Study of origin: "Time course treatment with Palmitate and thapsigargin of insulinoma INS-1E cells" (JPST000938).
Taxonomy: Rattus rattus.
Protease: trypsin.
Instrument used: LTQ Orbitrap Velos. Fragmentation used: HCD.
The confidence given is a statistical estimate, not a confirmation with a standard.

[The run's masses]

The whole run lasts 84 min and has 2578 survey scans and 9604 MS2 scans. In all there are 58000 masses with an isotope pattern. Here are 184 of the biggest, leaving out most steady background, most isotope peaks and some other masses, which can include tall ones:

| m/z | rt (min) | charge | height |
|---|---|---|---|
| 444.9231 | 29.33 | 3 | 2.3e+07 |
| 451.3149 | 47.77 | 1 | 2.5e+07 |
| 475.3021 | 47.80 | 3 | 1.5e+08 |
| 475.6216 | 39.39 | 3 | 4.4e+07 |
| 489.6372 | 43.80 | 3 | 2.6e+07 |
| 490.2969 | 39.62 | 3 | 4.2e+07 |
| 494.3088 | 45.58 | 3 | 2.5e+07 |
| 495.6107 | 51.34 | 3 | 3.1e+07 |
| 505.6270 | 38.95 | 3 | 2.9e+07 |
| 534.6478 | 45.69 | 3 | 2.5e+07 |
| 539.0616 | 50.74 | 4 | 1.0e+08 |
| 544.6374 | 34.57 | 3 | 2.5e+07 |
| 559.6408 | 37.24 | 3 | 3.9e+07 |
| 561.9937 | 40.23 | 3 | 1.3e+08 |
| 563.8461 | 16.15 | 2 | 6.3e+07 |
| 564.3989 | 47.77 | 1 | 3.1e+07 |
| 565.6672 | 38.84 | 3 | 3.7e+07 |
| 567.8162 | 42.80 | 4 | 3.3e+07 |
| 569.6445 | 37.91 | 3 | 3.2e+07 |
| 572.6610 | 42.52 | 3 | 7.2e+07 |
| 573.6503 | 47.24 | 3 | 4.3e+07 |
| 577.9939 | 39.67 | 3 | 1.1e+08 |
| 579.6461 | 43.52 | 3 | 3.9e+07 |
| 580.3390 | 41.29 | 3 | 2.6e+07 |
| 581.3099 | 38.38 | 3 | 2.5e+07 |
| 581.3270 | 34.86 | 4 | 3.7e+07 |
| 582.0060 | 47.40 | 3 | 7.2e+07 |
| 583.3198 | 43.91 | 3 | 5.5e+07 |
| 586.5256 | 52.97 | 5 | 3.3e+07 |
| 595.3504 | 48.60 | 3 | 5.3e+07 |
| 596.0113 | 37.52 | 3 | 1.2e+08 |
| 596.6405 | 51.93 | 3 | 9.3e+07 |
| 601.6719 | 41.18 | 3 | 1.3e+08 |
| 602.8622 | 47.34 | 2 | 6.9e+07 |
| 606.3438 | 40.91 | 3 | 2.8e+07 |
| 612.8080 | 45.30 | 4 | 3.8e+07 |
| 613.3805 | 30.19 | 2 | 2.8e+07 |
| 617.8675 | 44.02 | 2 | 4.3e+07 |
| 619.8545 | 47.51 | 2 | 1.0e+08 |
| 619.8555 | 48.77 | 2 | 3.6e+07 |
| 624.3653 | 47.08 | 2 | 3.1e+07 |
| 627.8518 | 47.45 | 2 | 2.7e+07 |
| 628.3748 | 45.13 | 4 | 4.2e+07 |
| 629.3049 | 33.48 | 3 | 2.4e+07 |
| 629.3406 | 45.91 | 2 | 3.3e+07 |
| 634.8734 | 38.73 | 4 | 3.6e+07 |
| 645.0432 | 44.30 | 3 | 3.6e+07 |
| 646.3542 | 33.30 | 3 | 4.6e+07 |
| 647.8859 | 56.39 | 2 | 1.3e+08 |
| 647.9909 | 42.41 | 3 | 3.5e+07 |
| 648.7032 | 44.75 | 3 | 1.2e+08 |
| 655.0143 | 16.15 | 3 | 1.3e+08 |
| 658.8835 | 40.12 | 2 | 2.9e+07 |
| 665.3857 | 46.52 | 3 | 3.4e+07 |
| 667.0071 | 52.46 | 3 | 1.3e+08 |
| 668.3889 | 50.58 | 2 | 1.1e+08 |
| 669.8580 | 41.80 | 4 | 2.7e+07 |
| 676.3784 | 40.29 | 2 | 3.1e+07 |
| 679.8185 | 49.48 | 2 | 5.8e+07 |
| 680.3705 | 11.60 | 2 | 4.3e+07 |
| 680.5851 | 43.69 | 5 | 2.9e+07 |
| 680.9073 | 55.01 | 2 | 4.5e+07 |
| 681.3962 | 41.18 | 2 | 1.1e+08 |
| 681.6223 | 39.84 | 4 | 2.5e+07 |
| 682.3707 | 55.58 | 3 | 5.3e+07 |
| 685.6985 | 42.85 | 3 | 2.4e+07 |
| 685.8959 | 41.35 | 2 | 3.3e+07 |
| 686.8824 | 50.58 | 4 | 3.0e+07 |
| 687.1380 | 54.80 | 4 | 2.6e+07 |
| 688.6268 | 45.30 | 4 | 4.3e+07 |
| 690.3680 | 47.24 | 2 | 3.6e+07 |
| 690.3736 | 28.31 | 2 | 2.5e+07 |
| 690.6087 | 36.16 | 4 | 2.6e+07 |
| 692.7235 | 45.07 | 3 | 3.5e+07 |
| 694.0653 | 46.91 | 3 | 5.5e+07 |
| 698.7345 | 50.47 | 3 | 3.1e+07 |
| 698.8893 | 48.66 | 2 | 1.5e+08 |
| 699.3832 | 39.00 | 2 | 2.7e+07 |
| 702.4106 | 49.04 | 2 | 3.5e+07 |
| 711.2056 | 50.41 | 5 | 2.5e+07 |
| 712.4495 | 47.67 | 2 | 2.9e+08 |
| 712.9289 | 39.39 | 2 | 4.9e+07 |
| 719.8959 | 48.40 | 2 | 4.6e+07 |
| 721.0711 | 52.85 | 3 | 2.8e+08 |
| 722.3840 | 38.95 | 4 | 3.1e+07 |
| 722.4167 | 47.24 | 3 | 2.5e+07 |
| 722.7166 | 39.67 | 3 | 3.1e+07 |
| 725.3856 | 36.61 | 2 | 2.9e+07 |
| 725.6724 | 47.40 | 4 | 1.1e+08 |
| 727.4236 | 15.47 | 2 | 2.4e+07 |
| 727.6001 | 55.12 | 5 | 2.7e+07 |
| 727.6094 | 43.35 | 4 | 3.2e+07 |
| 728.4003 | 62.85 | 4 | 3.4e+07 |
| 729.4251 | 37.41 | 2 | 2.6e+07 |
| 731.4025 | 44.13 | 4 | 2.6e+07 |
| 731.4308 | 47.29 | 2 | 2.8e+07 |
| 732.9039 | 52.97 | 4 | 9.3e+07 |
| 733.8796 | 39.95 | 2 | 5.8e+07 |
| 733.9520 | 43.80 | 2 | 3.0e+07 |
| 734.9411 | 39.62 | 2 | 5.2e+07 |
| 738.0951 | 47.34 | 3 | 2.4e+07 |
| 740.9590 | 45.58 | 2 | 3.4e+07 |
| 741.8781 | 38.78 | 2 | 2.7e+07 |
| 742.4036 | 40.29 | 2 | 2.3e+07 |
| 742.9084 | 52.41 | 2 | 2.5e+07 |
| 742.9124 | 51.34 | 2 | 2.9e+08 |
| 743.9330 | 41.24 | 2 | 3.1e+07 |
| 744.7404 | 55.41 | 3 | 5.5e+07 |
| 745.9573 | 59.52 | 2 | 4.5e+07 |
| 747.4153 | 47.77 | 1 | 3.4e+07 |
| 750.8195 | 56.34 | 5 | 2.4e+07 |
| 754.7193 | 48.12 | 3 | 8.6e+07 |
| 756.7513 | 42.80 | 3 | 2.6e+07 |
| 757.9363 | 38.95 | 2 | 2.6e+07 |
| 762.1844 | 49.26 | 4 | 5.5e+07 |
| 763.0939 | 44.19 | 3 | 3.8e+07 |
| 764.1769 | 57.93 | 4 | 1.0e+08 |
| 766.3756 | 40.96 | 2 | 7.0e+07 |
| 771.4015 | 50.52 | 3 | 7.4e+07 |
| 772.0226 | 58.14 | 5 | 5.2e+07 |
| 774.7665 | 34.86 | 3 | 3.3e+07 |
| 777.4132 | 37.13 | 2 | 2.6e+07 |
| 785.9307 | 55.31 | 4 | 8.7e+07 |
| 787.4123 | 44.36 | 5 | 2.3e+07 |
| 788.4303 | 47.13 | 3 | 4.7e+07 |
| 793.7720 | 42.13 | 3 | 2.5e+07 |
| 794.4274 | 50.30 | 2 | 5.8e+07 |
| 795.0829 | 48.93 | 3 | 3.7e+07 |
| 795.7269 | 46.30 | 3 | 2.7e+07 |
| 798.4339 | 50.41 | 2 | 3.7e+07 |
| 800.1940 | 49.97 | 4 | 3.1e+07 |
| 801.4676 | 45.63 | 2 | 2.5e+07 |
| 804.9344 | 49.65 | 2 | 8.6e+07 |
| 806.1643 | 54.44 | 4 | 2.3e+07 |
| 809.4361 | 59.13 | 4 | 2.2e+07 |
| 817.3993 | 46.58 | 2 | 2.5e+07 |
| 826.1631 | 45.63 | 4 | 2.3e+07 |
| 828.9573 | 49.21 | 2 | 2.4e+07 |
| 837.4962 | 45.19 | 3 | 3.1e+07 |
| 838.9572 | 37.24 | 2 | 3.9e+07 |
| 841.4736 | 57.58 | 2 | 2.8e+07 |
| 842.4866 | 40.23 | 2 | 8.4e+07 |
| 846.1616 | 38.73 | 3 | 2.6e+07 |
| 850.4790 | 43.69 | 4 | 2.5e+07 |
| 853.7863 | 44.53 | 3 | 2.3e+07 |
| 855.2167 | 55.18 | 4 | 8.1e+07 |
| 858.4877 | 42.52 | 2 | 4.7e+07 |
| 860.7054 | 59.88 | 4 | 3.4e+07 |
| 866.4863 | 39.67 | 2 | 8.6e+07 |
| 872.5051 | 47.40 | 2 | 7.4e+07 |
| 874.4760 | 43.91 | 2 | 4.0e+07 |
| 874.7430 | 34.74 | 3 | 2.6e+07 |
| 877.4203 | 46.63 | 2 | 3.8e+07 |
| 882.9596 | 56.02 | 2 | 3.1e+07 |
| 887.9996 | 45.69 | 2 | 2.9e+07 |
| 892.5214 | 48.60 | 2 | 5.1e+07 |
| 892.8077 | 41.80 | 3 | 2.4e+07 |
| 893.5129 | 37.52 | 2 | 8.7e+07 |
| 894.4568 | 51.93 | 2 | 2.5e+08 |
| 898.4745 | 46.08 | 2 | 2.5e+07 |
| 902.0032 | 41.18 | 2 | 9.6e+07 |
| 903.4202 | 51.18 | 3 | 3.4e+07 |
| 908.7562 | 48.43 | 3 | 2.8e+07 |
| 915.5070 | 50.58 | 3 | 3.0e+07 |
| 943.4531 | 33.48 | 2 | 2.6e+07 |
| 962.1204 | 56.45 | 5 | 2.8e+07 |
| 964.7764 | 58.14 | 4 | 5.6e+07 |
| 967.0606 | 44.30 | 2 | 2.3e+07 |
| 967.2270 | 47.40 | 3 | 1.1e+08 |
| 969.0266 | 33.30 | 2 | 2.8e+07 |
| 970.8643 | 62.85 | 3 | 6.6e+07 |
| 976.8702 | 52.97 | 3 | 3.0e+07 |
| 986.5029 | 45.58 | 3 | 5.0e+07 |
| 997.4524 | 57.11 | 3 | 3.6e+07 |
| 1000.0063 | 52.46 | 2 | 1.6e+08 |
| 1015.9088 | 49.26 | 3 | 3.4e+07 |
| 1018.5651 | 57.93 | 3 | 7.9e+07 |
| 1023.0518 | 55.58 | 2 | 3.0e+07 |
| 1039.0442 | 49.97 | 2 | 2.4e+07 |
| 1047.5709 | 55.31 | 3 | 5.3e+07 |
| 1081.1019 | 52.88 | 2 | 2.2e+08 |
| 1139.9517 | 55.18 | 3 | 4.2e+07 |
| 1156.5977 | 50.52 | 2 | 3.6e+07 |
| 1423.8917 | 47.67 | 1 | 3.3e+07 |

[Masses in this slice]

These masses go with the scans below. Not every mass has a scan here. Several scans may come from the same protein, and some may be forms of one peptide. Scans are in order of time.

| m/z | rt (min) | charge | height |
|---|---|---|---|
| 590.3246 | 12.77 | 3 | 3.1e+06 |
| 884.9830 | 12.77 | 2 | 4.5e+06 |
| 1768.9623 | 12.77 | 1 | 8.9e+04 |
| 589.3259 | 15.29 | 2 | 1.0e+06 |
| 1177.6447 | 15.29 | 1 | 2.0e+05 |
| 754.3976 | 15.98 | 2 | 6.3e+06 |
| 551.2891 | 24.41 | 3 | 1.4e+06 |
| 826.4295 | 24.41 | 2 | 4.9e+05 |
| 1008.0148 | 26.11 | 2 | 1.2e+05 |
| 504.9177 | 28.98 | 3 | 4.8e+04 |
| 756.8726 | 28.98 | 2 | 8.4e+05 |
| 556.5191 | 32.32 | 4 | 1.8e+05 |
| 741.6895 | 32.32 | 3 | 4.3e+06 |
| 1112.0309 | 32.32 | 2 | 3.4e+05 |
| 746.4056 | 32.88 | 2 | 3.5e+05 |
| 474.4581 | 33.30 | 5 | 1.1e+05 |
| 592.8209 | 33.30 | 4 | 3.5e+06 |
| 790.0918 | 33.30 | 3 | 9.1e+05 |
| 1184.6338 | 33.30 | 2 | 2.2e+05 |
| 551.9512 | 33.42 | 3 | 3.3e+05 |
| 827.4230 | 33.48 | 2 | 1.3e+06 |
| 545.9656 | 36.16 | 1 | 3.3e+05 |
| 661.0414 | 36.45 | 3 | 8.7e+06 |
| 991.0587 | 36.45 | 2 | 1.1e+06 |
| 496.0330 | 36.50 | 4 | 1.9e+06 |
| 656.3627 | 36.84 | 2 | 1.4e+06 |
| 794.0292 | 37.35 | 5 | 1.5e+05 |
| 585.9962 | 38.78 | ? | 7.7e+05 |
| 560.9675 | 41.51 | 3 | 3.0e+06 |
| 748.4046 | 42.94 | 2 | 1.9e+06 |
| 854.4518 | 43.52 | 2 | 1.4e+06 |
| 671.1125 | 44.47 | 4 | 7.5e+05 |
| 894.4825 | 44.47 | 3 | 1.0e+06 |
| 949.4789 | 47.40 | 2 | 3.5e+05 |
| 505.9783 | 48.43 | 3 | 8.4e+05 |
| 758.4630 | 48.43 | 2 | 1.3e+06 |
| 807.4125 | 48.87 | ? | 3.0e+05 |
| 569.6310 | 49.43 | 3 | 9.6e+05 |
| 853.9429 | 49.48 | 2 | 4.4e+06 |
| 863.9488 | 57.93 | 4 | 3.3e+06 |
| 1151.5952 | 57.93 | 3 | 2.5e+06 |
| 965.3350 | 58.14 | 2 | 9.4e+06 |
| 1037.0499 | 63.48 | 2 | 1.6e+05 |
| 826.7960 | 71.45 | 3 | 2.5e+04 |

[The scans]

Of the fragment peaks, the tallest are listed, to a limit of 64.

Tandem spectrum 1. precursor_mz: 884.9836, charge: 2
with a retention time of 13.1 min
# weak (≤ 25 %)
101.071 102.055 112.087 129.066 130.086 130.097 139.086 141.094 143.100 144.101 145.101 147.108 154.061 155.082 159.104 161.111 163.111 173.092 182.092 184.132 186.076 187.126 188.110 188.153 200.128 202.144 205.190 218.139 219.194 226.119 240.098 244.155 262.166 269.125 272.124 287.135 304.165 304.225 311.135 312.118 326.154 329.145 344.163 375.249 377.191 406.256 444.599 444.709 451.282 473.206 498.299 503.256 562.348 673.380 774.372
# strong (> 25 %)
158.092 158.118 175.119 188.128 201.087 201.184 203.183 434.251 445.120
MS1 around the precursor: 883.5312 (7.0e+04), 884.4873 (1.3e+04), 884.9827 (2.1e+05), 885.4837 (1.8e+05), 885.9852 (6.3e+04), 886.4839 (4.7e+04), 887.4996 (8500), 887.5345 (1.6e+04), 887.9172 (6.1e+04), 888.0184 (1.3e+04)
Best candidate: (itraq8)-EK(itraq8)EAAEQAER
P(correct): 0.99
Competing matches: none in contention
From: SWI/SNF-related matrix-associated actin-dependent regulator of chromatin subfamily E member 1 (Smarce1, Q56A18, Rattus norvegicus)
Labelled peaks: 175.119 (y_1), 304.165 (y_2), 503.256 (y_4), 774.372 (y_7), 434.251 (b_1), 158.092 (y_1-NH3), 287.135 (y_2-NH3), 406.256 (a_1), 101.071 (immonium Q), 102.055 (immonium E), 112.087 (immonium R-NH3)

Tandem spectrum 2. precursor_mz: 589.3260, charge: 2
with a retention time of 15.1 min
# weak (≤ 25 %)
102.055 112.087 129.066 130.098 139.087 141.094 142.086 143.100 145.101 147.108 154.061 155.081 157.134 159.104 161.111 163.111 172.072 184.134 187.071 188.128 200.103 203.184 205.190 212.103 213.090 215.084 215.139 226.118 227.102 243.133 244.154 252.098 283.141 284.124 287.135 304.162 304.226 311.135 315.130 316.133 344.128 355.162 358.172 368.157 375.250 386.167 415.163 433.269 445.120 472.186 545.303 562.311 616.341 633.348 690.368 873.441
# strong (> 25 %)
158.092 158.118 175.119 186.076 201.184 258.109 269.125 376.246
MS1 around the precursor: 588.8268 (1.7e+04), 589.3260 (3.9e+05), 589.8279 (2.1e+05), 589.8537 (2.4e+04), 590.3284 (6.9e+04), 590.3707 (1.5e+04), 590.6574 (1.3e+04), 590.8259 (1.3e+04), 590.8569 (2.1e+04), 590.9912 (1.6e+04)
Best candidate: (itraq8)-AGEAGAIER
P(correct): 0.99
Competing matches: none in contention
From: Chaperone Ric-8B (Ric8b, Q80ZG0, Rattus norvegicus)
Labelled peaks: 175.119 (y_1), 304.162 (y_2), 545.303 (y_5), 616.341 (y_6), 376.246 (b_1), 433.269 (b_2), 562.311 (b_3), 633.348 (b_4), 690.368 (b_5), 158.092 (y_1-NH3), 287.135 (y_2-NH3), 200.103 (internal AGA), 258.109 (internal GEA), 315.130 (internal GEAG), 102.055 (immonium E), 112.087 (immonium R-NH3)

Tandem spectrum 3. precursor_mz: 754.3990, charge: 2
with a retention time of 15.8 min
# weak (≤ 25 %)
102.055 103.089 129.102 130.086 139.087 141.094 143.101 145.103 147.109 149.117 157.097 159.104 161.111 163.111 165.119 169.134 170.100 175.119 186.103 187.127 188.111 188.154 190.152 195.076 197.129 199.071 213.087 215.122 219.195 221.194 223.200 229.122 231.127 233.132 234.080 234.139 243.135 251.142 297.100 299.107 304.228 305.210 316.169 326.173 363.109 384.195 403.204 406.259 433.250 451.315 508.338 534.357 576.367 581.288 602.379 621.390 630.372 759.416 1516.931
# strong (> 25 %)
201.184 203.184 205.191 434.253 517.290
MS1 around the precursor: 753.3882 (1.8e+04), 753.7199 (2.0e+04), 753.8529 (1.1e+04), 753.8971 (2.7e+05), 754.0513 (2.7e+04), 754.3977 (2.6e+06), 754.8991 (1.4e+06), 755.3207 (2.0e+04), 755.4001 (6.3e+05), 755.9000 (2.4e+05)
Best candidate: none found

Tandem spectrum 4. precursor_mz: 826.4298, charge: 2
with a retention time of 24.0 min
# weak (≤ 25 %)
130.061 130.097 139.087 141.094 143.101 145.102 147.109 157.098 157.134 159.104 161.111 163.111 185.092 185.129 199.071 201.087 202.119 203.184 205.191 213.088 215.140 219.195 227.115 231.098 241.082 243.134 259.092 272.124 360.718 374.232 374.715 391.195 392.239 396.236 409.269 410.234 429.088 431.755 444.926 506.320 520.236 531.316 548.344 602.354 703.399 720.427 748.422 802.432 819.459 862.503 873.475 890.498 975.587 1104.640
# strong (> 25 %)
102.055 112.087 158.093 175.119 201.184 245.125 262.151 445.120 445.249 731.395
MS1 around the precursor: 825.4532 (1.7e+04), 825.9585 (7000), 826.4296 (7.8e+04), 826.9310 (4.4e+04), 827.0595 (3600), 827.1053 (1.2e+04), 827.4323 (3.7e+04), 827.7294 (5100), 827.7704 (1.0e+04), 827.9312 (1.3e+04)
Best candidate: (itraq8)-SRAEAALEEESR
P(correct): 0.99
Competing matches: none in contention
From: SWI/SNF-related matrix-associated actin-dependent regulator of chromatin subfamily E member 1 (Smarce1, Q56A18, Rattus norvegicus)
Labelled peaks: 175.119 (y_1), 262.151 (y_2), 391.195 (y_3), 520.236 (y_4), 392.239 (b_1), 548.344 (b_2), 748.422 (b_4), 819.459 (b_5), 890.498 (b_6), 158.093 (y_1-NH3), 245.125 (y_2-NH3), 531.316 (b_2-NH3), 602.354 (b_3-NH3), 731.395 (b_4-NH3), 802.432 (b_5-NH3), 873.475 (b_6-NH3), 720.427 (a_4), 862.503 (a_6), 272.124 (internal AEA), 102.055 (immonium E), 112.087 (immonium R-NH3)

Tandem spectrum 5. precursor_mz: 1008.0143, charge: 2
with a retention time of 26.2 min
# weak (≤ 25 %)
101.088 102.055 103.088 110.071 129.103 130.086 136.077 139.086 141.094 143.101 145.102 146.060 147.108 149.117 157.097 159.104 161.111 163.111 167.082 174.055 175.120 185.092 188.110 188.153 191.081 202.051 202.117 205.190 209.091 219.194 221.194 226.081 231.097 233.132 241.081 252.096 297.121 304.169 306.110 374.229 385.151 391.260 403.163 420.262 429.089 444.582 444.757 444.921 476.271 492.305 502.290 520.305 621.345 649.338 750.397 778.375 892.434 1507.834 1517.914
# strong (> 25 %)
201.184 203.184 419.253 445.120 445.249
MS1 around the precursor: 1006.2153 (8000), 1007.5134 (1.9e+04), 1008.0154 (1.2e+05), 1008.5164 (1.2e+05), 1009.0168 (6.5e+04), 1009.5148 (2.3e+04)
Best candidate: (itraq8)-GGGEEIETLFQFPSLS
P(correct): 0.55
Competing matches: (itraq8)-NTQSSSEEARSLM(ox)VR 0.20; none of these 0.25
From: RCG60022 (rCG_60022, A6HRN1, Rattus norvegicus), if the peptide is right
Labelled peaks for the first candidate: 419.253 (b_2), 476.271 (b_3), 391.260 (a_2), 102.055 (immonium E), 420.262 (b_2 13C)

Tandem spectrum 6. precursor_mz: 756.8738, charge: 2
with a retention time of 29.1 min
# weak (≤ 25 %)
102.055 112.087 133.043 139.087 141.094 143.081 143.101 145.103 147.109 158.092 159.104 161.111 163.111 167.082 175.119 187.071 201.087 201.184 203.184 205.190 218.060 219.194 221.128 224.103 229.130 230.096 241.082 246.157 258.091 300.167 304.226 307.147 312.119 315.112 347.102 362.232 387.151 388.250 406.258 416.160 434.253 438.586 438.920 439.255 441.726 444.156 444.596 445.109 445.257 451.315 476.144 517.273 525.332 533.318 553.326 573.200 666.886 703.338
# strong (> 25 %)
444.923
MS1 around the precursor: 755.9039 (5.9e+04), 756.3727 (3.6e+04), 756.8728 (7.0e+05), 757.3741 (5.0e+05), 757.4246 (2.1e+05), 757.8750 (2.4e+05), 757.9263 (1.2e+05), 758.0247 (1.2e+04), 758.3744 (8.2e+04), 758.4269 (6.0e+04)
Best candidate: (itraq8)-TFPC(cam)GEEAAAR
P(correct): 0.90
Competing matches: none in contention
From: Tankyrase 1 binding protein 1 (Tnks1bp1, D3ZF26, Rattus norvegicus)
Labelled peaks: 175.119 (y_1), 246.157 (y_2), 517.273 (y_5), 703.338 (y_7), 406.258 (b_1), 553.326 (b_2), 158.092 (y_1-NH3), 229.130 (y_2-NH3), 300.167 (y_3-NH3), 525.332 (a_2), 102.055 (immonium E), 112.087 (immonium R-NH3), 133.043 (immonium C(cam))

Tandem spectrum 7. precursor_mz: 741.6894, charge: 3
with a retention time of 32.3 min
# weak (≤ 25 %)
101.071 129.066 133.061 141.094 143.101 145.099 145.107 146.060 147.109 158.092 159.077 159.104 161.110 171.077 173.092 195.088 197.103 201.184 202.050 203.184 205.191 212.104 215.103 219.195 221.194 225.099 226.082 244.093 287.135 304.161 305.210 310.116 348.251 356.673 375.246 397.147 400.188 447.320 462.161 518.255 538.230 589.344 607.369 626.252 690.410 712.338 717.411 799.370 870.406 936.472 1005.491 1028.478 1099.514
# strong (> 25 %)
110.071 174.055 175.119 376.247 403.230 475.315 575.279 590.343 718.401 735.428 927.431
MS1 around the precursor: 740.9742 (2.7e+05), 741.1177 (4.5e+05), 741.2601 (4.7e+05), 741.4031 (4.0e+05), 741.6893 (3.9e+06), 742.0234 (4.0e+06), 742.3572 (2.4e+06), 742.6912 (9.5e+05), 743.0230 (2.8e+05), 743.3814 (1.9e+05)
Best candidate: (itraq8)-AVDQW(diox)STATGASHGDVER
P(correct): 0.90
Competing matches: none in contention
From: Galectin-3-binding protein (Lgals3bp, O70513, Rattus norvegicus)
Labelled peaks: 175.119 (y_1), 304.161 (y_2), 403.230 (y_3), 518.255 (y_4), 575.279 (y_5), 712.338 (y_6), 356.673 (y_6^2+), 799.370 (y_7), 400.188 (y_7^2+), 870.406 (y_8), 927.431 (y_9), 1028.478 (y_10), 1099.514 (y_11), 376.247 (b_1), 475.315 (b_2), 590.343 (b_3), 718.401 (b_4), 936.472 (b_5), 158.092 (y_1-NH3), 287.135 (y_2-NH3), 1005.491 (b_6-H2O), 348.251 (a_1), 447.320 (a_2), 690.410 (a_4), 129.066 (internal GA), 145.099 (internal TA-CO), 159.077 (internal TG), 173.092 (internal TA), 195.088 (internal HG), 197.103 (internal SH-CO), 215.103 (internal VD), 225.099 (internal SH), 244.093 (internal DQ), 310.116 (internal HGD), 397.147 (internal SHGD), 462.161 (internal DQW(diox)), 101.071 (immonium Q), 110.071 (immonium H), 305.210 (whole tag)

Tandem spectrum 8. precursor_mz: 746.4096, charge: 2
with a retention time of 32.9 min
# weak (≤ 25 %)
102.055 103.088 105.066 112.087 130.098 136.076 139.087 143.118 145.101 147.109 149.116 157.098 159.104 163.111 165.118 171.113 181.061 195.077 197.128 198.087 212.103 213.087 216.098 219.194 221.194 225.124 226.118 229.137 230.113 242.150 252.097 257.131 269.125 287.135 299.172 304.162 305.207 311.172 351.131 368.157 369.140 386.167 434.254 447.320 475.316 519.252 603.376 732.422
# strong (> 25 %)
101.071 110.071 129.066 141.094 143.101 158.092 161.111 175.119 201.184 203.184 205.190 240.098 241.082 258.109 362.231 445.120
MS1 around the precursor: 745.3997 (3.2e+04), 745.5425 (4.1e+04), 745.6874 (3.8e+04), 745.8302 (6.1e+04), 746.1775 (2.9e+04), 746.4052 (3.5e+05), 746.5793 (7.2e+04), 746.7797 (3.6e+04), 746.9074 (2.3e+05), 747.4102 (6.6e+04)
Best candidate: (itraq8)-GLQEQLSQER
P(correct): 0.99
Competing matches: none in contention
From: Microtubule crosslinking factor 2 (Mtcl2, A0A8I5ZZ05, Rattus norvegicus)
Labelled peaks: 175.119 (y_1), 304.162 (y_2), 519.252 (y_4), 362.231 (b_1), 475.316 (b_2), 603.376 (b_3), 732.422 (b_4), 158.092 (y_1-NH3), 287.135 (y_2-NH3), 447.320 (a_2), 368.157 (internal QEQ-H2O), 386.167 (internal QEQ), 101.071 (immonium Q), 102.055 (immonium E), 112.087 (immonium R-NH3), 305.207 (whole tag)

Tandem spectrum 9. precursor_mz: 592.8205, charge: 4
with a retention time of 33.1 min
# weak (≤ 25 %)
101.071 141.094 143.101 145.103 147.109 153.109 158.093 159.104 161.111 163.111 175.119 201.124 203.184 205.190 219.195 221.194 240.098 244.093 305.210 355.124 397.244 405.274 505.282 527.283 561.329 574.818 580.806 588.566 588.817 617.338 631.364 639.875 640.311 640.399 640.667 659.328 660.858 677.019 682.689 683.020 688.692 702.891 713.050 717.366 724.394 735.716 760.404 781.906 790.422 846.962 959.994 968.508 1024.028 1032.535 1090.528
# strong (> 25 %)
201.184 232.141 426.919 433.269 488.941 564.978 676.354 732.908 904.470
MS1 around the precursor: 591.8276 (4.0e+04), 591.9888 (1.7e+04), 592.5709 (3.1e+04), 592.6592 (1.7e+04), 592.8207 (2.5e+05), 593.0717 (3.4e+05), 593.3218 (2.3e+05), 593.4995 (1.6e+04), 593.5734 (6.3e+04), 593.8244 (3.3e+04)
Best candidate: (itraq8)-QQDLDGELRSEK(itraq8)EGR
P(correct): 0.99
Competing matches: none in contention
From: Cell division cycle 5-like protein (Cdc5l, O08837, Rattus norvegicus)
Labelled peaks: 175.119 (y_1), 232.141 (y_2), 397.244 (y_4^2+), 505.282 (y_6^2+), 639.875 (y_8^2+), 426.919 (y_8^3+), 732.908 (y_10^2+), 488.941 (y_10^3+), 790.422 (y_11^2+), 527.283 (y_11^3+), 846.962 (y_12^2+), 564.978 (y_12^3+), 968.508 (y_14^2+), 433.269 (b_1), 561.329 (b_2), 676.354 (b_3), 904.470 (b_5), 1090.528 (b_7), 713.050 (b_13^3+), 158.093 (y_1-NH3), 574.818 (y_7-NH3^2+), 631.364 (y_8-NH3^2+), 724.394 (y_10-NH3^2+), 781.906 (y_11-NH3^2+), 959.994 (y_14-NH3^2+), 659.328 (b_3-NH3), 405.274 (a_1), 588.566 (parent-NH3^4+), 244.093 (internal QD), 101.071 (immonium Q), 305.210 (whole tag), 588.817 (parent-NH3^4+ 13C)

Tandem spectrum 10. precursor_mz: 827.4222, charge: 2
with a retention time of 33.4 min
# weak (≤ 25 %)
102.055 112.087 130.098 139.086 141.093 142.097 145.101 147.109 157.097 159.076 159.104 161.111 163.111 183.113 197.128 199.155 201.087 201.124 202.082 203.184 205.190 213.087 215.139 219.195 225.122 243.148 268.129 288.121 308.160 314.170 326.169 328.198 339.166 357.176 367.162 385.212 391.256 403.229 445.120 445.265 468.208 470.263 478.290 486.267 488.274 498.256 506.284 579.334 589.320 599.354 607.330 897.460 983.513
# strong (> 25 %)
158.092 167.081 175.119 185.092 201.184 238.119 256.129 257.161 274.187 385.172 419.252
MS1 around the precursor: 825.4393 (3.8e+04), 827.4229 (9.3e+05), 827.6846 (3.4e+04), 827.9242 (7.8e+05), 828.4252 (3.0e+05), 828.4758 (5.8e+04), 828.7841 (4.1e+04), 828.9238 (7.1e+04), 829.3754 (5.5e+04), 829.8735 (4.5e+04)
Best candidate: (itraq8)-NSTPSAELM(ox)EVR
P(correct): 0.99
Competing matches: none in contention
From: Neurobeachin (Nbea, A0A8I6AP41, Rattus norvegicus)
Labelled peaks: 175.119 (y_1), 274.187 (y_2), 403.229 (y_3), 419.252 (b_1), 506.284 (b_2), 607.330 (b_3), 158.092 (y_1-NH3), 257.161 (y_2-NH3), 385.212 (y_3-H2O), 486.267 (y_4-CH4SO), 599.354 (y_5-CH4SO), 983.513 (y_9-CH4SO), 488.274 (b_2-H2O), 589.320 (b_3-H2O), 391.256 (a_1), 478.290 (a_2), 579.334 (a_3), 238.119 (internal PSA-H2O), 256.129 (internal PSA), 288.121 (internal SAE), 314.170 (internal AEL), 357.176 (internal TPSA), 385.172 (internal PSAE), 498.256 (internal PSAEL), 102.055 (immonium E), 112.087 (immonium R-NH3)

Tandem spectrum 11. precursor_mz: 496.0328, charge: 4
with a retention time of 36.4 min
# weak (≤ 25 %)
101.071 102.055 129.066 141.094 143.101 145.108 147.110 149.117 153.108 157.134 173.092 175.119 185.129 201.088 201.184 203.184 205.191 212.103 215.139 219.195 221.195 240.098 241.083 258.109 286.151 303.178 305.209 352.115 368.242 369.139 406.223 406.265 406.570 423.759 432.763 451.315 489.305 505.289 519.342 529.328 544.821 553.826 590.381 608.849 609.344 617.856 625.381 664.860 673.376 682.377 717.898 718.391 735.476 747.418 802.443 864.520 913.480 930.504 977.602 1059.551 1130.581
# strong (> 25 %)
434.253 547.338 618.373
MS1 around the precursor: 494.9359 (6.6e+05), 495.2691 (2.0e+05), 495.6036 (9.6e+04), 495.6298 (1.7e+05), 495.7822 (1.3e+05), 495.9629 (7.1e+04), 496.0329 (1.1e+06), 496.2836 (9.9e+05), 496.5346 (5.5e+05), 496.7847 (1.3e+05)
Best candidate: (itraq8)-ELAEQELEK(itraq8)QR
P(correct): 0.99
Competing matches: none in contention
From: Plectin (Plec, P30427, Rattus norvegicus)
Labelled peaks: 175.119 (y_1), 303.178 (y_2), 735.476 (y_3), 368.242 (y_3^2+), 864.520 (y_4), 432.763 (y_4^2+), 977.602 (y_5), 489.305 (y_5^2+), 553.826 (y_6^2+), 617.856 (y_7^2+), 682.377 (y_8^2+), 717.898 (y_9^2+), 434.253 (b_1), 547.338 (b_2), 618.373 (b_3), 747.418 (b_4), 286.151 (y_2-NH3), 423.759 (y_4-H2O^2+), 544.821 (y_6-H2O^2+), 608.849 (y_7-H2O^2+), 609.344 (y_7-NH3^2+), 673.376 (y_8-H2O^2+), 529.328 (b_2-H2O), 519.342 (a_2), 590.381 (a_3), 157.134 (internal LA-CO), 173.092 (internal AE-CO), 185.129 (internal LA), 201.088 (internal AE), 240.098 (internal EQ-H2O), 258.109 (internal EQ), 101.071 (immonium Q), 102.055 (immonium E), 305.209 (whole tag), 718.391 (y_9^2+ 13C)

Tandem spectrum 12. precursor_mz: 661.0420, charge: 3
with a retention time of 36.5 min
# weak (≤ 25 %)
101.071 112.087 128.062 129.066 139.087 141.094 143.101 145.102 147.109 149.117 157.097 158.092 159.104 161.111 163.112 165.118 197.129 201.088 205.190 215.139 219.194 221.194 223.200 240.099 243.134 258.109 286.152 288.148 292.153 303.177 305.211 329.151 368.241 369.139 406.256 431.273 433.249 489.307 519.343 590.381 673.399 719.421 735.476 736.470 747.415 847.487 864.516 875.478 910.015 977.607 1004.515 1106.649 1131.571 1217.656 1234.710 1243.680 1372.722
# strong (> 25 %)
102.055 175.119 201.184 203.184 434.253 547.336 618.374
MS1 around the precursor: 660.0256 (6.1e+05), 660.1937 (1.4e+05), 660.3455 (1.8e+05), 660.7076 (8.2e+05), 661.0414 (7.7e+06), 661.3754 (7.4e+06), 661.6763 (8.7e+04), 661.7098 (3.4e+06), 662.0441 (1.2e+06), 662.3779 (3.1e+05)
The same neutral mass as scan 11, at another charge and at about the same time. The peaks in common include that scan's b_4, y_1, y_2, y_3, y_3^2+, y_4, y_5 and y_5^2+.
Best candidate: (itraq8)-ELAEQELEK(itraq8)QR
P(correct): 0.99
Competing matches: none in contention
From: Plectin (Plec, P30427, Rattus norvegicus)
Labelled peaks: 175.119 (y_1), 303.177 (y_2), 735.476 (y_3), 368.241 (y_3^2+), 864.516 (y_4), 977.607 (y_5), 489.307 (y_5^2+), 1106.649 (y_6), 1234.710 (y_7), 434.253 (b_1), 547.336 (b_2), 618.374 (b_3), 747.415 (b_4), 875.478 (b_5), 1004.515 (b_6), 158.092 (y_1-NH3), 286.152 (y_2-NH3), 847.487 (y_4-NH3), 1217.656 (y_7-NH3), 406.256 (a_1), 519.343 (a_2), 590.381 (a_3), 719.421 (a_4), 201.088 (internal AE), 215.139 (internal EL-CO), 240.099 (internal EQ-H2O), 243.134 (internal EL), 258.109 (internal EQ), 329.151 (internal AEQ), 101.071 (immonium Q), 102.055 (immonium E), 112.087 (immonium R-NH3), 305.211 (whole tag), 736.470 (y_3 13C)

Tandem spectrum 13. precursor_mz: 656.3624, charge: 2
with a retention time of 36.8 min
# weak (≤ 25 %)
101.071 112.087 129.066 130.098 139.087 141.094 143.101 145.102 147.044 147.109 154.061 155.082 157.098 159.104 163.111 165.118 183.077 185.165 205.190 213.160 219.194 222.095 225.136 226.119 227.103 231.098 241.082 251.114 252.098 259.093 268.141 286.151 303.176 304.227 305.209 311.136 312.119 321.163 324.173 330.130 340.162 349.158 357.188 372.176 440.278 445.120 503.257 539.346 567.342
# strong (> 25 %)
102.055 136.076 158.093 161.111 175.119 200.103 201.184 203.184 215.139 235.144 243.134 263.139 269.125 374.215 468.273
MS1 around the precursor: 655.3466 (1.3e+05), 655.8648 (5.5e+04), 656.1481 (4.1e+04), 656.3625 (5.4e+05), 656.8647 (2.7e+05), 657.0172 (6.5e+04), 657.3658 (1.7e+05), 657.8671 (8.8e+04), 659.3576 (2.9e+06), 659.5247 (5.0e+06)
Best candidate: (itraq8)-YVLEEAQR
P(correct): 0.99
Competing matches: none in contention
From: Oxysterol-binding protein (Osbpl8, A0A0G2JXN8, Rattus norvegicus)
Labelled peaks: 175.119 (y_1), 303.176 (y_2), 374.215 (y_3), 503.257 (y_4), 468.273 (b_1), 567.342 (b_2), 158.093 (y_1-NH3), 286.151 (y_2-NH3), 357.188 (y_3-NH3), 440.278 (a_1), 539.346 (a_2), 312.119 (internal EEA-H2O), 330.130 (internal EEA), 372.176 (internal LEE), 101.071 (immonium Q), 102.055 (immonium E), 112.087 (immonium R-NH3), 136.076 (immonium Y), 305.209 (whole tag)

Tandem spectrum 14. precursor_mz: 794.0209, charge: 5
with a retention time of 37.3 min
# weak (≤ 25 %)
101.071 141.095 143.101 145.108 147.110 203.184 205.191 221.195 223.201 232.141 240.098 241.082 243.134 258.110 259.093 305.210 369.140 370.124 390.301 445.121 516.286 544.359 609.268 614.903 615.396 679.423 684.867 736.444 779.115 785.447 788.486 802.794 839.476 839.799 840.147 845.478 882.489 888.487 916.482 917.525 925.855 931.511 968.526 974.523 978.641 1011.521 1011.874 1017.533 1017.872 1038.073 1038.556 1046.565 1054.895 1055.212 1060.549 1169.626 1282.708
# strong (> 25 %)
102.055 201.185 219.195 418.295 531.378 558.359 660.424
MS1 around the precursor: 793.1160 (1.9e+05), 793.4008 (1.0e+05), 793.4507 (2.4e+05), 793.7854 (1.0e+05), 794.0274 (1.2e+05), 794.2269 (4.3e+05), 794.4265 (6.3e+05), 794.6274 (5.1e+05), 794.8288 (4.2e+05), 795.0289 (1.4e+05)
Best candidate: no peptide assigned

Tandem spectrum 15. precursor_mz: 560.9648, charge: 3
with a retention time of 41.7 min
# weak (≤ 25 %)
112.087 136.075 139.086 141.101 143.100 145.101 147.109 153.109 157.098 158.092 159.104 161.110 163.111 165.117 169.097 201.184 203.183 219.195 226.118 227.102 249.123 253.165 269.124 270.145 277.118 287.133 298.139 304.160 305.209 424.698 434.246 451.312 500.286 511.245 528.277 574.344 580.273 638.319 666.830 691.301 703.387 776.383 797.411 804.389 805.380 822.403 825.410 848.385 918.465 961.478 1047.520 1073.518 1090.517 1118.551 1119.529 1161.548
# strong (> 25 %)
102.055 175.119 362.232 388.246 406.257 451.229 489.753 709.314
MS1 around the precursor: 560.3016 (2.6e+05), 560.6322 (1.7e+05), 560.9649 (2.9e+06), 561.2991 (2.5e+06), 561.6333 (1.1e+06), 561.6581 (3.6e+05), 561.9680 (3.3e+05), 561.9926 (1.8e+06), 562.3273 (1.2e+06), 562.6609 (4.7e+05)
Best candidate: (itraq8)-TPAEIREEFER
P(correct): 0.99
Competing matches: none in contention
From: DnaJ homolog subfamily C member 11 (Dnajc11, A6IUF7, Rattus norvegicus)
Labelled peaks: 175.119 (y_1), 304.160 (y_2), 451.229 (y_3), 226.118 (y_3^2+), 580.273 (y_4), 709.314 (y_5), 489.753 (y_7^2+), 638.319 (y_10^2+), 406.257 (b_1), 574.344 (b_3), 703.387 (b_4), 158.092 (y_1-NH3), 287.133 (y_2-NH3), 691.301 (y_5-H2O), 848.385 (y_6-NH3), 424.698 (y_6-NH3^2+), 961.478 (y_7-NH3), 1090.517 (y_8-NH3), 1161.548 (y_9-NH3), 141.101 (internal PA-CO), 169.097 (internal PA), 249.123 (internal EF-CO), 277.118 (internal EF), 298.139 (internal PAE), 528.277 (internal EIRE), 102.055 (immonium E), 112.087 (immonium R-NH3), 305.209 (whole tag)

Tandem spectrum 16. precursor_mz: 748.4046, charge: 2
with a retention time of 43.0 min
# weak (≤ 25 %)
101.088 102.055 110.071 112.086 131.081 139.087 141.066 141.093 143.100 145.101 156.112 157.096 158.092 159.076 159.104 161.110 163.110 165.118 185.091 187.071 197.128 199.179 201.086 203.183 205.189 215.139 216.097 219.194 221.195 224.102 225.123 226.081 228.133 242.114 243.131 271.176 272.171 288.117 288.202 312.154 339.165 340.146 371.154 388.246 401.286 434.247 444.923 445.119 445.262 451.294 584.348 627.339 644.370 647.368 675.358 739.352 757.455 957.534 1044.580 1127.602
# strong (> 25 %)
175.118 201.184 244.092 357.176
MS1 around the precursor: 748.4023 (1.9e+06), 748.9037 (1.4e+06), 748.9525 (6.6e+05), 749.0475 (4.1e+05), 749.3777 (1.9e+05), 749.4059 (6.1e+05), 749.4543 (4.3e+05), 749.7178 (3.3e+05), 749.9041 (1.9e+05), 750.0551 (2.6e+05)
Best candidate: (itraq8)-M(ox)SAEINEIIR
P(correct): 0.99
Competing matches: none in contention
From: Vinculin (Vcl, P85972, Rattus norvegicus)
Labelled peaks: 175.118 (y_1), 288.202 (y_2), 401.286 (y_3), 644.370 (y_5), 757.455 (y_6), 957.534 (y_8), 739.352 (b_4), 158.092 (y_1-NH3), 271.176 (y_2-NH3), 627.339 (y_5-NH3), 675.358 (b_4-CH4SO), 288.117 (internal SAE), 339.165 (internal EIN-H2O), 357.176 (internal EIN), 102.055 (immonium E), 112.086 (immonium R-NH3)

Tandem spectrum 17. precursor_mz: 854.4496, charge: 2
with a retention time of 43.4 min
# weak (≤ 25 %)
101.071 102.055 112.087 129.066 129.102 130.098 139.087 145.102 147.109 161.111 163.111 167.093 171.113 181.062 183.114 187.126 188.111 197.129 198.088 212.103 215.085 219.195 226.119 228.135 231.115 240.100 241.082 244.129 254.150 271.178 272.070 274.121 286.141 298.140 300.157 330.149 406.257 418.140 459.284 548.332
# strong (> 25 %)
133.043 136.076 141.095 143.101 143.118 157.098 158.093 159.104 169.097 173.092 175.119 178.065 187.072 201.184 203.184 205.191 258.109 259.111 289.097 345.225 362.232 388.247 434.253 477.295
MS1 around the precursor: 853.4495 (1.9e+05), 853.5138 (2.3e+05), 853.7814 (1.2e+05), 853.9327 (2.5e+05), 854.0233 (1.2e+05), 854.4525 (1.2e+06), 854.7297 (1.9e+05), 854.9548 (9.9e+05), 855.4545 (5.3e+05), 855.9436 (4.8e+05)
Best candidate: (itraq8)-TAAVGEIC(cam)QEGLR
P(correct): 0.90
Competing matches: none in contention
From: tRNA (guanine(26)-N(2))-dimethyltransferase (Trmt1, A0A140UHW6, Rattus norvegicus)
Labelled peaks: 175.119 (y_1), 345.225 (y_3), 406.257 (b_1), 477.295 (b_2), 548.332 (b_3), 158.093 (y_1-NH3), 271.178 (y_2-NH3), 459.284 (b_2-H2O), 101.071 (immonium Q), 102.055 (immonium E), 112.087 (immonium R-NH3), 133.043 (immonium C(cam))

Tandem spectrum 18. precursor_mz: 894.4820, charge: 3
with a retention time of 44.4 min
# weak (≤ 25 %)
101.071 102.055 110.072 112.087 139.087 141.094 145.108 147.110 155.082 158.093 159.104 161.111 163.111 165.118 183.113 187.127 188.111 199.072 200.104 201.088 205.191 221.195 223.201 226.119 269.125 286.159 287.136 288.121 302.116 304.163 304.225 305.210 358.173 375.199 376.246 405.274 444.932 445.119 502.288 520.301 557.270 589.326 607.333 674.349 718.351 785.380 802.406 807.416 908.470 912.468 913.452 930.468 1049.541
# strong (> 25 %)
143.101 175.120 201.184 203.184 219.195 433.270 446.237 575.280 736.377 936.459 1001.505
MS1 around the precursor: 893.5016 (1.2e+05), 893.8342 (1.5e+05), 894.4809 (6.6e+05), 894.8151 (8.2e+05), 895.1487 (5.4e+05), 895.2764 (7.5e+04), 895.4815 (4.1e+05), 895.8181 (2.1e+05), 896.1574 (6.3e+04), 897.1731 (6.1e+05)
Best candidate: (itraq8)-QSSEAEIQAK(itraq8)AQQVEAAER
P(correct): 0.99
Competing matches: none in contention
From: Plectin (Plec, P30427, Rattus norvegicus)
Labelled peaks: 175.120 (y_1), 304.163 (y_2), 375.199 (y_3), 446.237 (y_4), 575.280 (y_5), 674.349 (y_6), 802.406 (y_7), 930.468 (y_8), 1001.505 (y_9), 433.270 (b_1), 520.301 (b_2), 607.333 (b_3), 736.377 (b_4), 807.416 (b_5), 936.459 (b_6), 1049.541 (b_7), 158.093 (y_1-NH3), 287.136 (y_2-NH3), 358.173 (y_3-NH3), 557.270 (y_5-H2O), 785.380 (y_7-NH3), 912.468 (y_8-H2O), 502.288 (b_2-H2O), 589.326 (b_3-H2O), 405.274 (a_1), 908.470 (a_6), 200.104 (internal QA), 201.088 (internal EA), 288.121 (internal SEA), 101.071 (immonium Q), 102.055 (immonium E), 112.087 (immonium R-NH3), 305.210 (whole tag)

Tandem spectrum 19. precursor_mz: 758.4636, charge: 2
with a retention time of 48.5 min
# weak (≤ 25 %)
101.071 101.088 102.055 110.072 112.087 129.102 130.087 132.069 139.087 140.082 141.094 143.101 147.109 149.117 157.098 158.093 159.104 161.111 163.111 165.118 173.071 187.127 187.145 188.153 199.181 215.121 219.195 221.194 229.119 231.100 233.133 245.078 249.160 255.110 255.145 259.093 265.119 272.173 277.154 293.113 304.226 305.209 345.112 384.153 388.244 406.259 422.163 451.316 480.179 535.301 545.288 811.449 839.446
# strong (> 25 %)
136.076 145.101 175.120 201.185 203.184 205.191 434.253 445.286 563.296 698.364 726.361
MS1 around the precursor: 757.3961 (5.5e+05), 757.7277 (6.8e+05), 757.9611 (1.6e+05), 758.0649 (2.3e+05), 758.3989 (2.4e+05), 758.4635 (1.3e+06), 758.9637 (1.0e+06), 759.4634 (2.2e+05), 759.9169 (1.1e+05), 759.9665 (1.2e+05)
Best candidate: (itraq8)-EEYLLLK(itraq8)
P(correct): 0.98
Competing matches: none in contention
From: IQ motif containing GTPase activating protein 2 (Iqgap2, A0A8I6AM38, Rattus norvegicus)
Labelled peaks: 451.316 (y_1), 434.253 (b_1), 563.296 (b_2), 726.361 (b_3), 839.446 (b_4), 545.288 (b_2-H2O), 406.259 (a_1), 535.301 (a_2), 698.364 (a_3), 811.449 (a_4), 102.055 (immonium E), 136.076 (immonium Y), 305.209 (whole tag)

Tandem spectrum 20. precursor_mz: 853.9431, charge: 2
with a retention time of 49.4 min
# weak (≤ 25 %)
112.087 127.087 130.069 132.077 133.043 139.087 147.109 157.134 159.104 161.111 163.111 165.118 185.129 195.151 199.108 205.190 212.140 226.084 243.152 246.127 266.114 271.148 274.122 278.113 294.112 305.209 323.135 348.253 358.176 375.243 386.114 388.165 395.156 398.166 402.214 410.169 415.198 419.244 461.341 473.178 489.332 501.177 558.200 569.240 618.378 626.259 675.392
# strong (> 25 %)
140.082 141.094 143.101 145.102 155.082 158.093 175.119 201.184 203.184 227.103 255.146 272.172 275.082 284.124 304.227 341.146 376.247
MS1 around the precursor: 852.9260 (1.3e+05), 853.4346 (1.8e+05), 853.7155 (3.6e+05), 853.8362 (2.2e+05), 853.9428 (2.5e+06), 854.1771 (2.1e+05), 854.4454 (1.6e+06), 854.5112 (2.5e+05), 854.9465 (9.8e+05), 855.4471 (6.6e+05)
Best candidate: (itraq8)-ALEGPENC(cam)LFPR
P(correct): 0.99
Competing matches: none in contention
From: Neurobeachin (Nbea, A0A8I6AP41, Rattus norvegicus)
Labelled peaks: 175.119 (y_1), 272.172 (y_2), 419.244 (y_3), 376.247 (b_1), 489.332 (b_2), 618.378 (b_3), 675.392 (b_4), 158.093 (y_1-NH3), 255.146 (y_2-NH3), 402.214 (y_3-NH3), 348.253 (a_1), 461.341 (a_2), 266.114 (internal EGP-H2O), 284.124 (internal EGP), 323.135 (internal PEN-H2O), 341.146 (internal PEN), 388.165 (internal NC(cam)L), 398.166 (internal GPEN), 501.177 (internal PENC(cam)), 112.087 (immonium R-NH3), 133.043 (immonium C(cam)), 305.209 (whole tag)

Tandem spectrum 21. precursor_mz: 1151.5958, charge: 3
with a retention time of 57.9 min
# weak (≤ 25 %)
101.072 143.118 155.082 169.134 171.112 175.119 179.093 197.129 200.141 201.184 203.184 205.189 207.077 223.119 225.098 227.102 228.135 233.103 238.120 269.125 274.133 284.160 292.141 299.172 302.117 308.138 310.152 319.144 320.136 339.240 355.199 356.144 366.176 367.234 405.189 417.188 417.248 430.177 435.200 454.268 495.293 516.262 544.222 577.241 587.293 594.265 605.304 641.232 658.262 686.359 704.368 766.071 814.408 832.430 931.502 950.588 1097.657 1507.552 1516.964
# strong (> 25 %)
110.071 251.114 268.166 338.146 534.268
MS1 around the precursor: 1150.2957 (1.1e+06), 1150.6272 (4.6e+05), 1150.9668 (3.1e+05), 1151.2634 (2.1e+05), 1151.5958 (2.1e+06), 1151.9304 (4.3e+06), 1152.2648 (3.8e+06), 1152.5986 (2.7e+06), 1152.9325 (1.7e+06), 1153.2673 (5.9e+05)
Best candidate: (ac)-AHSPVAVQVPGM(ox)QNNIADPEELFTK(itraq8)LER
P(correct): 0.90
Competing matches: none in contention
From: a variant or close relative of Serine/threonine-protein kinase 24 (Stk24, B0LT89, Rattus norvegicus)
Labelled peaks: 175.119 (y_1), 417.248 (y_3), 950.588 (y_5), 1097.657 (y_6), 251.114 (b_2), 338.146 (b_3), 435.200 (b_4), 534.268 (b_5), 605.304 (b_6), 704.368 (b_7), 832.430 (b_8), 931.502 (b_9), 233.103 (b_2-H2O), 320.136 (b_3-H2O), 417.188 (b_4-H2O), 516.262 (b_5-H2O), 587.293 (b_6-H2O), 686.359 (b_7-H2O), 223.119 (a_2), 310.152 (a_3), 143.118 (internal VA-CO), 155.082 (internal PG), 169.134 (internal PV-CO), 171.112 (internal VA), 197.129 (internal PV), 200.141 (internal VQ-CO), 225.098 (internal HS), 227.102 (internal PE), 228.135 (internal VQ), 268.166 (internal PVA), 284.160 (internal SPV), 299.172 (internal AVQ), 302.117 (internal PGM(ox)), 355.199 (internal SPVA), 356.144 (internal PEE), 367.234 (internal PVAV), 430.177 (internal PGM(ox)Q), 495.293 (internal PVAVQ), 544.222 (internal PGM(ox)QN), 658.262 (internal PGM(ox)QNN), 101.072 (immonium Q), 110.071 (immonium H)

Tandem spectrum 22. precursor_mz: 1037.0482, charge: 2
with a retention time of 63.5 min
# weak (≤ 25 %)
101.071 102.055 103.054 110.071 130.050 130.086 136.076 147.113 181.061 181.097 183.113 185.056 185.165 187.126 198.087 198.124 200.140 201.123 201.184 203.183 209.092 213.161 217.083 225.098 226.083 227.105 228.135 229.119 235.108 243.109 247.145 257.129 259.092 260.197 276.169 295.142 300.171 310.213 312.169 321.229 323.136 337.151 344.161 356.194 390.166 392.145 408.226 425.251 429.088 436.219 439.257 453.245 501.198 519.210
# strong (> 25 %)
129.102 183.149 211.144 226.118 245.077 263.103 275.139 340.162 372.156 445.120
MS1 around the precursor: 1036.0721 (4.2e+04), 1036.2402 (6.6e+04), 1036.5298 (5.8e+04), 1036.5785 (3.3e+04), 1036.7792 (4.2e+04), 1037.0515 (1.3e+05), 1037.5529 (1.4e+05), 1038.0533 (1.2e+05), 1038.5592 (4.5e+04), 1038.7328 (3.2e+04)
Best candidate: unknown

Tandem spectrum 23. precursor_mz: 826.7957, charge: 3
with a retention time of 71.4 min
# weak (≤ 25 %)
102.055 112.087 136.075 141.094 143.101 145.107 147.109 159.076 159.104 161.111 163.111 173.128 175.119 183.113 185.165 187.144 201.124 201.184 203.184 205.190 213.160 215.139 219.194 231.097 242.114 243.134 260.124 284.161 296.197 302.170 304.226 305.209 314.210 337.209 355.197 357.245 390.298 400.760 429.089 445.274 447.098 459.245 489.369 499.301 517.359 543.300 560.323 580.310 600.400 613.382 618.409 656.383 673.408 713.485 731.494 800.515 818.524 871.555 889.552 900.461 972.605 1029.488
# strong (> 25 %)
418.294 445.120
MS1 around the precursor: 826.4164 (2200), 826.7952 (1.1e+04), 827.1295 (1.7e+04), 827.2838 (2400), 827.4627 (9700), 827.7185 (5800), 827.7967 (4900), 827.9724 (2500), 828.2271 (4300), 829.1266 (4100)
Best candidate: (itraq8)-LVTLSATVTELEEDLGTARR
P(correct): 0.99
Competing matches: none in contention
From: Liprin-alpha-4 (Ppfia4, Q91Z80, Rattus norvegicus)
Labelled peaks: 175.119 (y_1), 560.323 (y_5), 673.408 (y_6), 337.209 (y_6^2+), 459.245 (y_8^2+), 580.310 (y_10^2+), 418.294 (b_1), 517.359 (b_2), 618.409 (b_3), 731.494 (b_4), 818.524 (b_5), 889.552 (b_6), 543.300 (y_5-NH3), 656.383 (y_6-NH3), 900.461 (y_8-NH3), 1029.488 (y_9-NH3), 600.400 (b_3-H2O), 713.485 (b_4-H2O), 800.515 (b_5-H2O), 871.555 (b_6-H2O), 972.605 (b_7-H2O), 390.298 (a_1), 489.369 (a_2), 242.114 (internal SAT-H2O), 260.124 (internal SAT), 284.161 (internal TLS-H2O), 296.197 (internal VTL-H2O), 302.170 (internal TLS), 314.210 (internal VTL), 102.055 (immonium E), 112.087 (immonium R-NH3), 305.209 (whole tag)

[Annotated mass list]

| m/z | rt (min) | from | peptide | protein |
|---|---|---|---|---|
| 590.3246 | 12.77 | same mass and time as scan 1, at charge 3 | (itraq8)-EK(itraq8)EAAEQAER | Smarce1 |
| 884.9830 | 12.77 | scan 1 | (itraq8)-EK(itraq8)EAAEQAER | Smarce1 |
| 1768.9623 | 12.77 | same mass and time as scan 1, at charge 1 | (itraq8)-EK(itraq8)EAAEQAER | Smarce1 |
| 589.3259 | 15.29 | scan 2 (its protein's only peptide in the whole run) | (itraq8)-AGEAGAIER | Ric8b (rests on one peptide) |
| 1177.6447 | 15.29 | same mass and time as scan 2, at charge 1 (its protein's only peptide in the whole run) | (itraq8)-AGEAGAIER | Ric8b (rests on one peptide) |
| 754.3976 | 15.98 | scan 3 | not assigned | - |
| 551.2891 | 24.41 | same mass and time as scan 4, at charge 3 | (itraq8)-SRAEAALEEESR | Smarce1 |
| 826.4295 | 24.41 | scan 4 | (itraq8)-SRAEAALEEESR | Smarce1 |
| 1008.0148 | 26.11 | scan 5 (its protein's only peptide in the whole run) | (itraq8)-GGGEEIETLFQFPSLS (uncertain) | RCG60022 (A6HRN1), if the peptide is right (rests on one peptide) |
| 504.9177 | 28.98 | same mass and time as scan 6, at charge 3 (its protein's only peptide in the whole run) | (itraq8)-TFPC(cam)GEEAAAR | Tnks1bp1 (rests on one peptide) |
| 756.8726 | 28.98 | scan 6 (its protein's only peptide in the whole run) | (itraq8)-TFPC(cam)GEEAAAR | Tnks1bp1 (rests on one peptide) |
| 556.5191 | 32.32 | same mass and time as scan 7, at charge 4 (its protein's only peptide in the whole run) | (itraq8)-AVDQW(diox)STATGASHGDVER | Lgals3bp (rests on one peptide) |
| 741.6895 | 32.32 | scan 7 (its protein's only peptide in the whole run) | (itraq8)-AVDQW(diox)STATGASHGDVER | Lgals3bp (rests on one peptide) |
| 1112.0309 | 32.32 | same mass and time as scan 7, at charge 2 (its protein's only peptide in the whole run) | (itraq8)-AVDQW(diox)STATGASHGDVER | Lgals3bp (rests on one peptide) |
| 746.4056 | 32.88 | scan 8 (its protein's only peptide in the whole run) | (itraq8)-GLQEQLSQER | Mtcl2 (rests on one peptide) |
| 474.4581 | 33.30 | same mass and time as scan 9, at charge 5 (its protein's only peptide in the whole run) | (itraq8)-QQDLDGELRSEK(itraq8)EGR | Cdc5l (rests on one peptide) |
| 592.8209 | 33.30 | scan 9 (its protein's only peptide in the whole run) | (itraq8)-QQDLDGELRSEK(itraq8)EGR | Cdc5l (rests on one peptide) |
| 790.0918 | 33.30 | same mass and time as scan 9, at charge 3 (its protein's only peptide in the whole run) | (itraq8)-QQDLDGELRSEK(itraq8)EGR | Cdc5l (rests on one peptide) |
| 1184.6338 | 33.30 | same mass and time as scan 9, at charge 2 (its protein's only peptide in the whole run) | (itraq8)-QQDLDGELRSEK(itraq8)EGR | Cdc5l (rests on one peptide) |
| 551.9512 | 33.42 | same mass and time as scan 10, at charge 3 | (itraq8)-NSTPSAELM(ox)EVR | Nbea |
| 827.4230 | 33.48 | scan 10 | (itraq8)-NSTPSAELM(ox)EVR | Nbea |
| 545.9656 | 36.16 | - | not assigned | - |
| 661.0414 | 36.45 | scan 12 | (itraq8)-ELAEQELEK(itraq8)QR | Plec |
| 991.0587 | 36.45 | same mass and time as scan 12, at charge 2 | (itraq8)-ELAEQELEK(itraq8)QR | Plec |
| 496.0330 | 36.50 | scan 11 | (itraq8)-ELAEQELEK(itraq8)QR | Plec |
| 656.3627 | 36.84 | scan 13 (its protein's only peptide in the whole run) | (itraq8)-YVLEEAQR | Osbpl8 (rests on one peptide) |
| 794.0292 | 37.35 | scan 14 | not assigned | - |
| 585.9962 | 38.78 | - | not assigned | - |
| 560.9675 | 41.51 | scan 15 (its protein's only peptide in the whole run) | (itraq8)-TPAEIREEFER | Dnajc11 (rests on one peptide) |
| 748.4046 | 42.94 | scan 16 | (itraq8)-M(ox)SAEINEIIR | Vcl |
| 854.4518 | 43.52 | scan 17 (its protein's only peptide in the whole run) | (itraq8)-TAAVGEIC(cam)QEGLR | Trmt1 (rests on one peptide) |
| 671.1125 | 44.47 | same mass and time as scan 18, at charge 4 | (itraq8)-QSSEAEIQAK(itraq8)AQQVEAAER | Plec |
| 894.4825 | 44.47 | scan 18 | (itraq8)-QSSEAEIQAK(itraq8)AQQVEAAER | Plec |
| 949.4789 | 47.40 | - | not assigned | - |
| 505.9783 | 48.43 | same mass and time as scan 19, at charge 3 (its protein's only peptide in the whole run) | (itraq8)-EEYLLLK(itraq8) | Iqgap2 (rests on one peptide) |
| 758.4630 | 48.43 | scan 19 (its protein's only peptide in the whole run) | (itraq8)-EEYLLLK(itraq8) | Iqgap2 (rests on one peptide) |
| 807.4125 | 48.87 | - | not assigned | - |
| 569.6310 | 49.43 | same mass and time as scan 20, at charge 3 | (itraq8)-ALEGPENC(cam)LFPR | Nbea |
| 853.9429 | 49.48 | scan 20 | (itraq8)-ALEGPENC(cam)LFPR | Nbea |
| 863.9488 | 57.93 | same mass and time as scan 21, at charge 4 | (ac)-AHSPVAVQVPGM(ox)QNNIADPEELFTK(itraq8)LER | a variant or close relative of Stk24 |
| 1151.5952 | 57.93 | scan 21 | (ac)-AHSPVAVQVPGM(ox)QNNIADPEELFTK(itraq8)LER | a variant or close relative of Stk24 |
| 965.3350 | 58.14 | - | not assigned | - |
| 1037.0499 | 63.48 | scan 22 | not assigned | - |
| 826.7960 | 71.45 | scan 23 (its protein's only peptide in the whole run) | (itraq8)-LVTLSATVTELEEDLGTARR | Ppfia4 (rests on one peptide) |

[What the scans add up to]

- Scans 1 and 4: 2 peptides of SWI/SNF-related matrix-associated actin-dependent regulator of chromatin subfamily E member 1 (Smarce1, Q56A18, Rattus norvegicus). These scans cover residues 112-123 and 269-278 of its 376 residues.
- Scans 10 and 20: 2 peptides of Neurobeachin (Nbea, A0A8I6AP41, Rattus norvegicus). These scans cover residues 846-857 and 2826-2837 of its 2956 residues.
- Scans 11, 12 and 18: 2 peptides of Plectin (Plec, P30427, Rattus norvegicus). These scans cover residues 1567-1585 and 1828-1838 of its 4687 residues.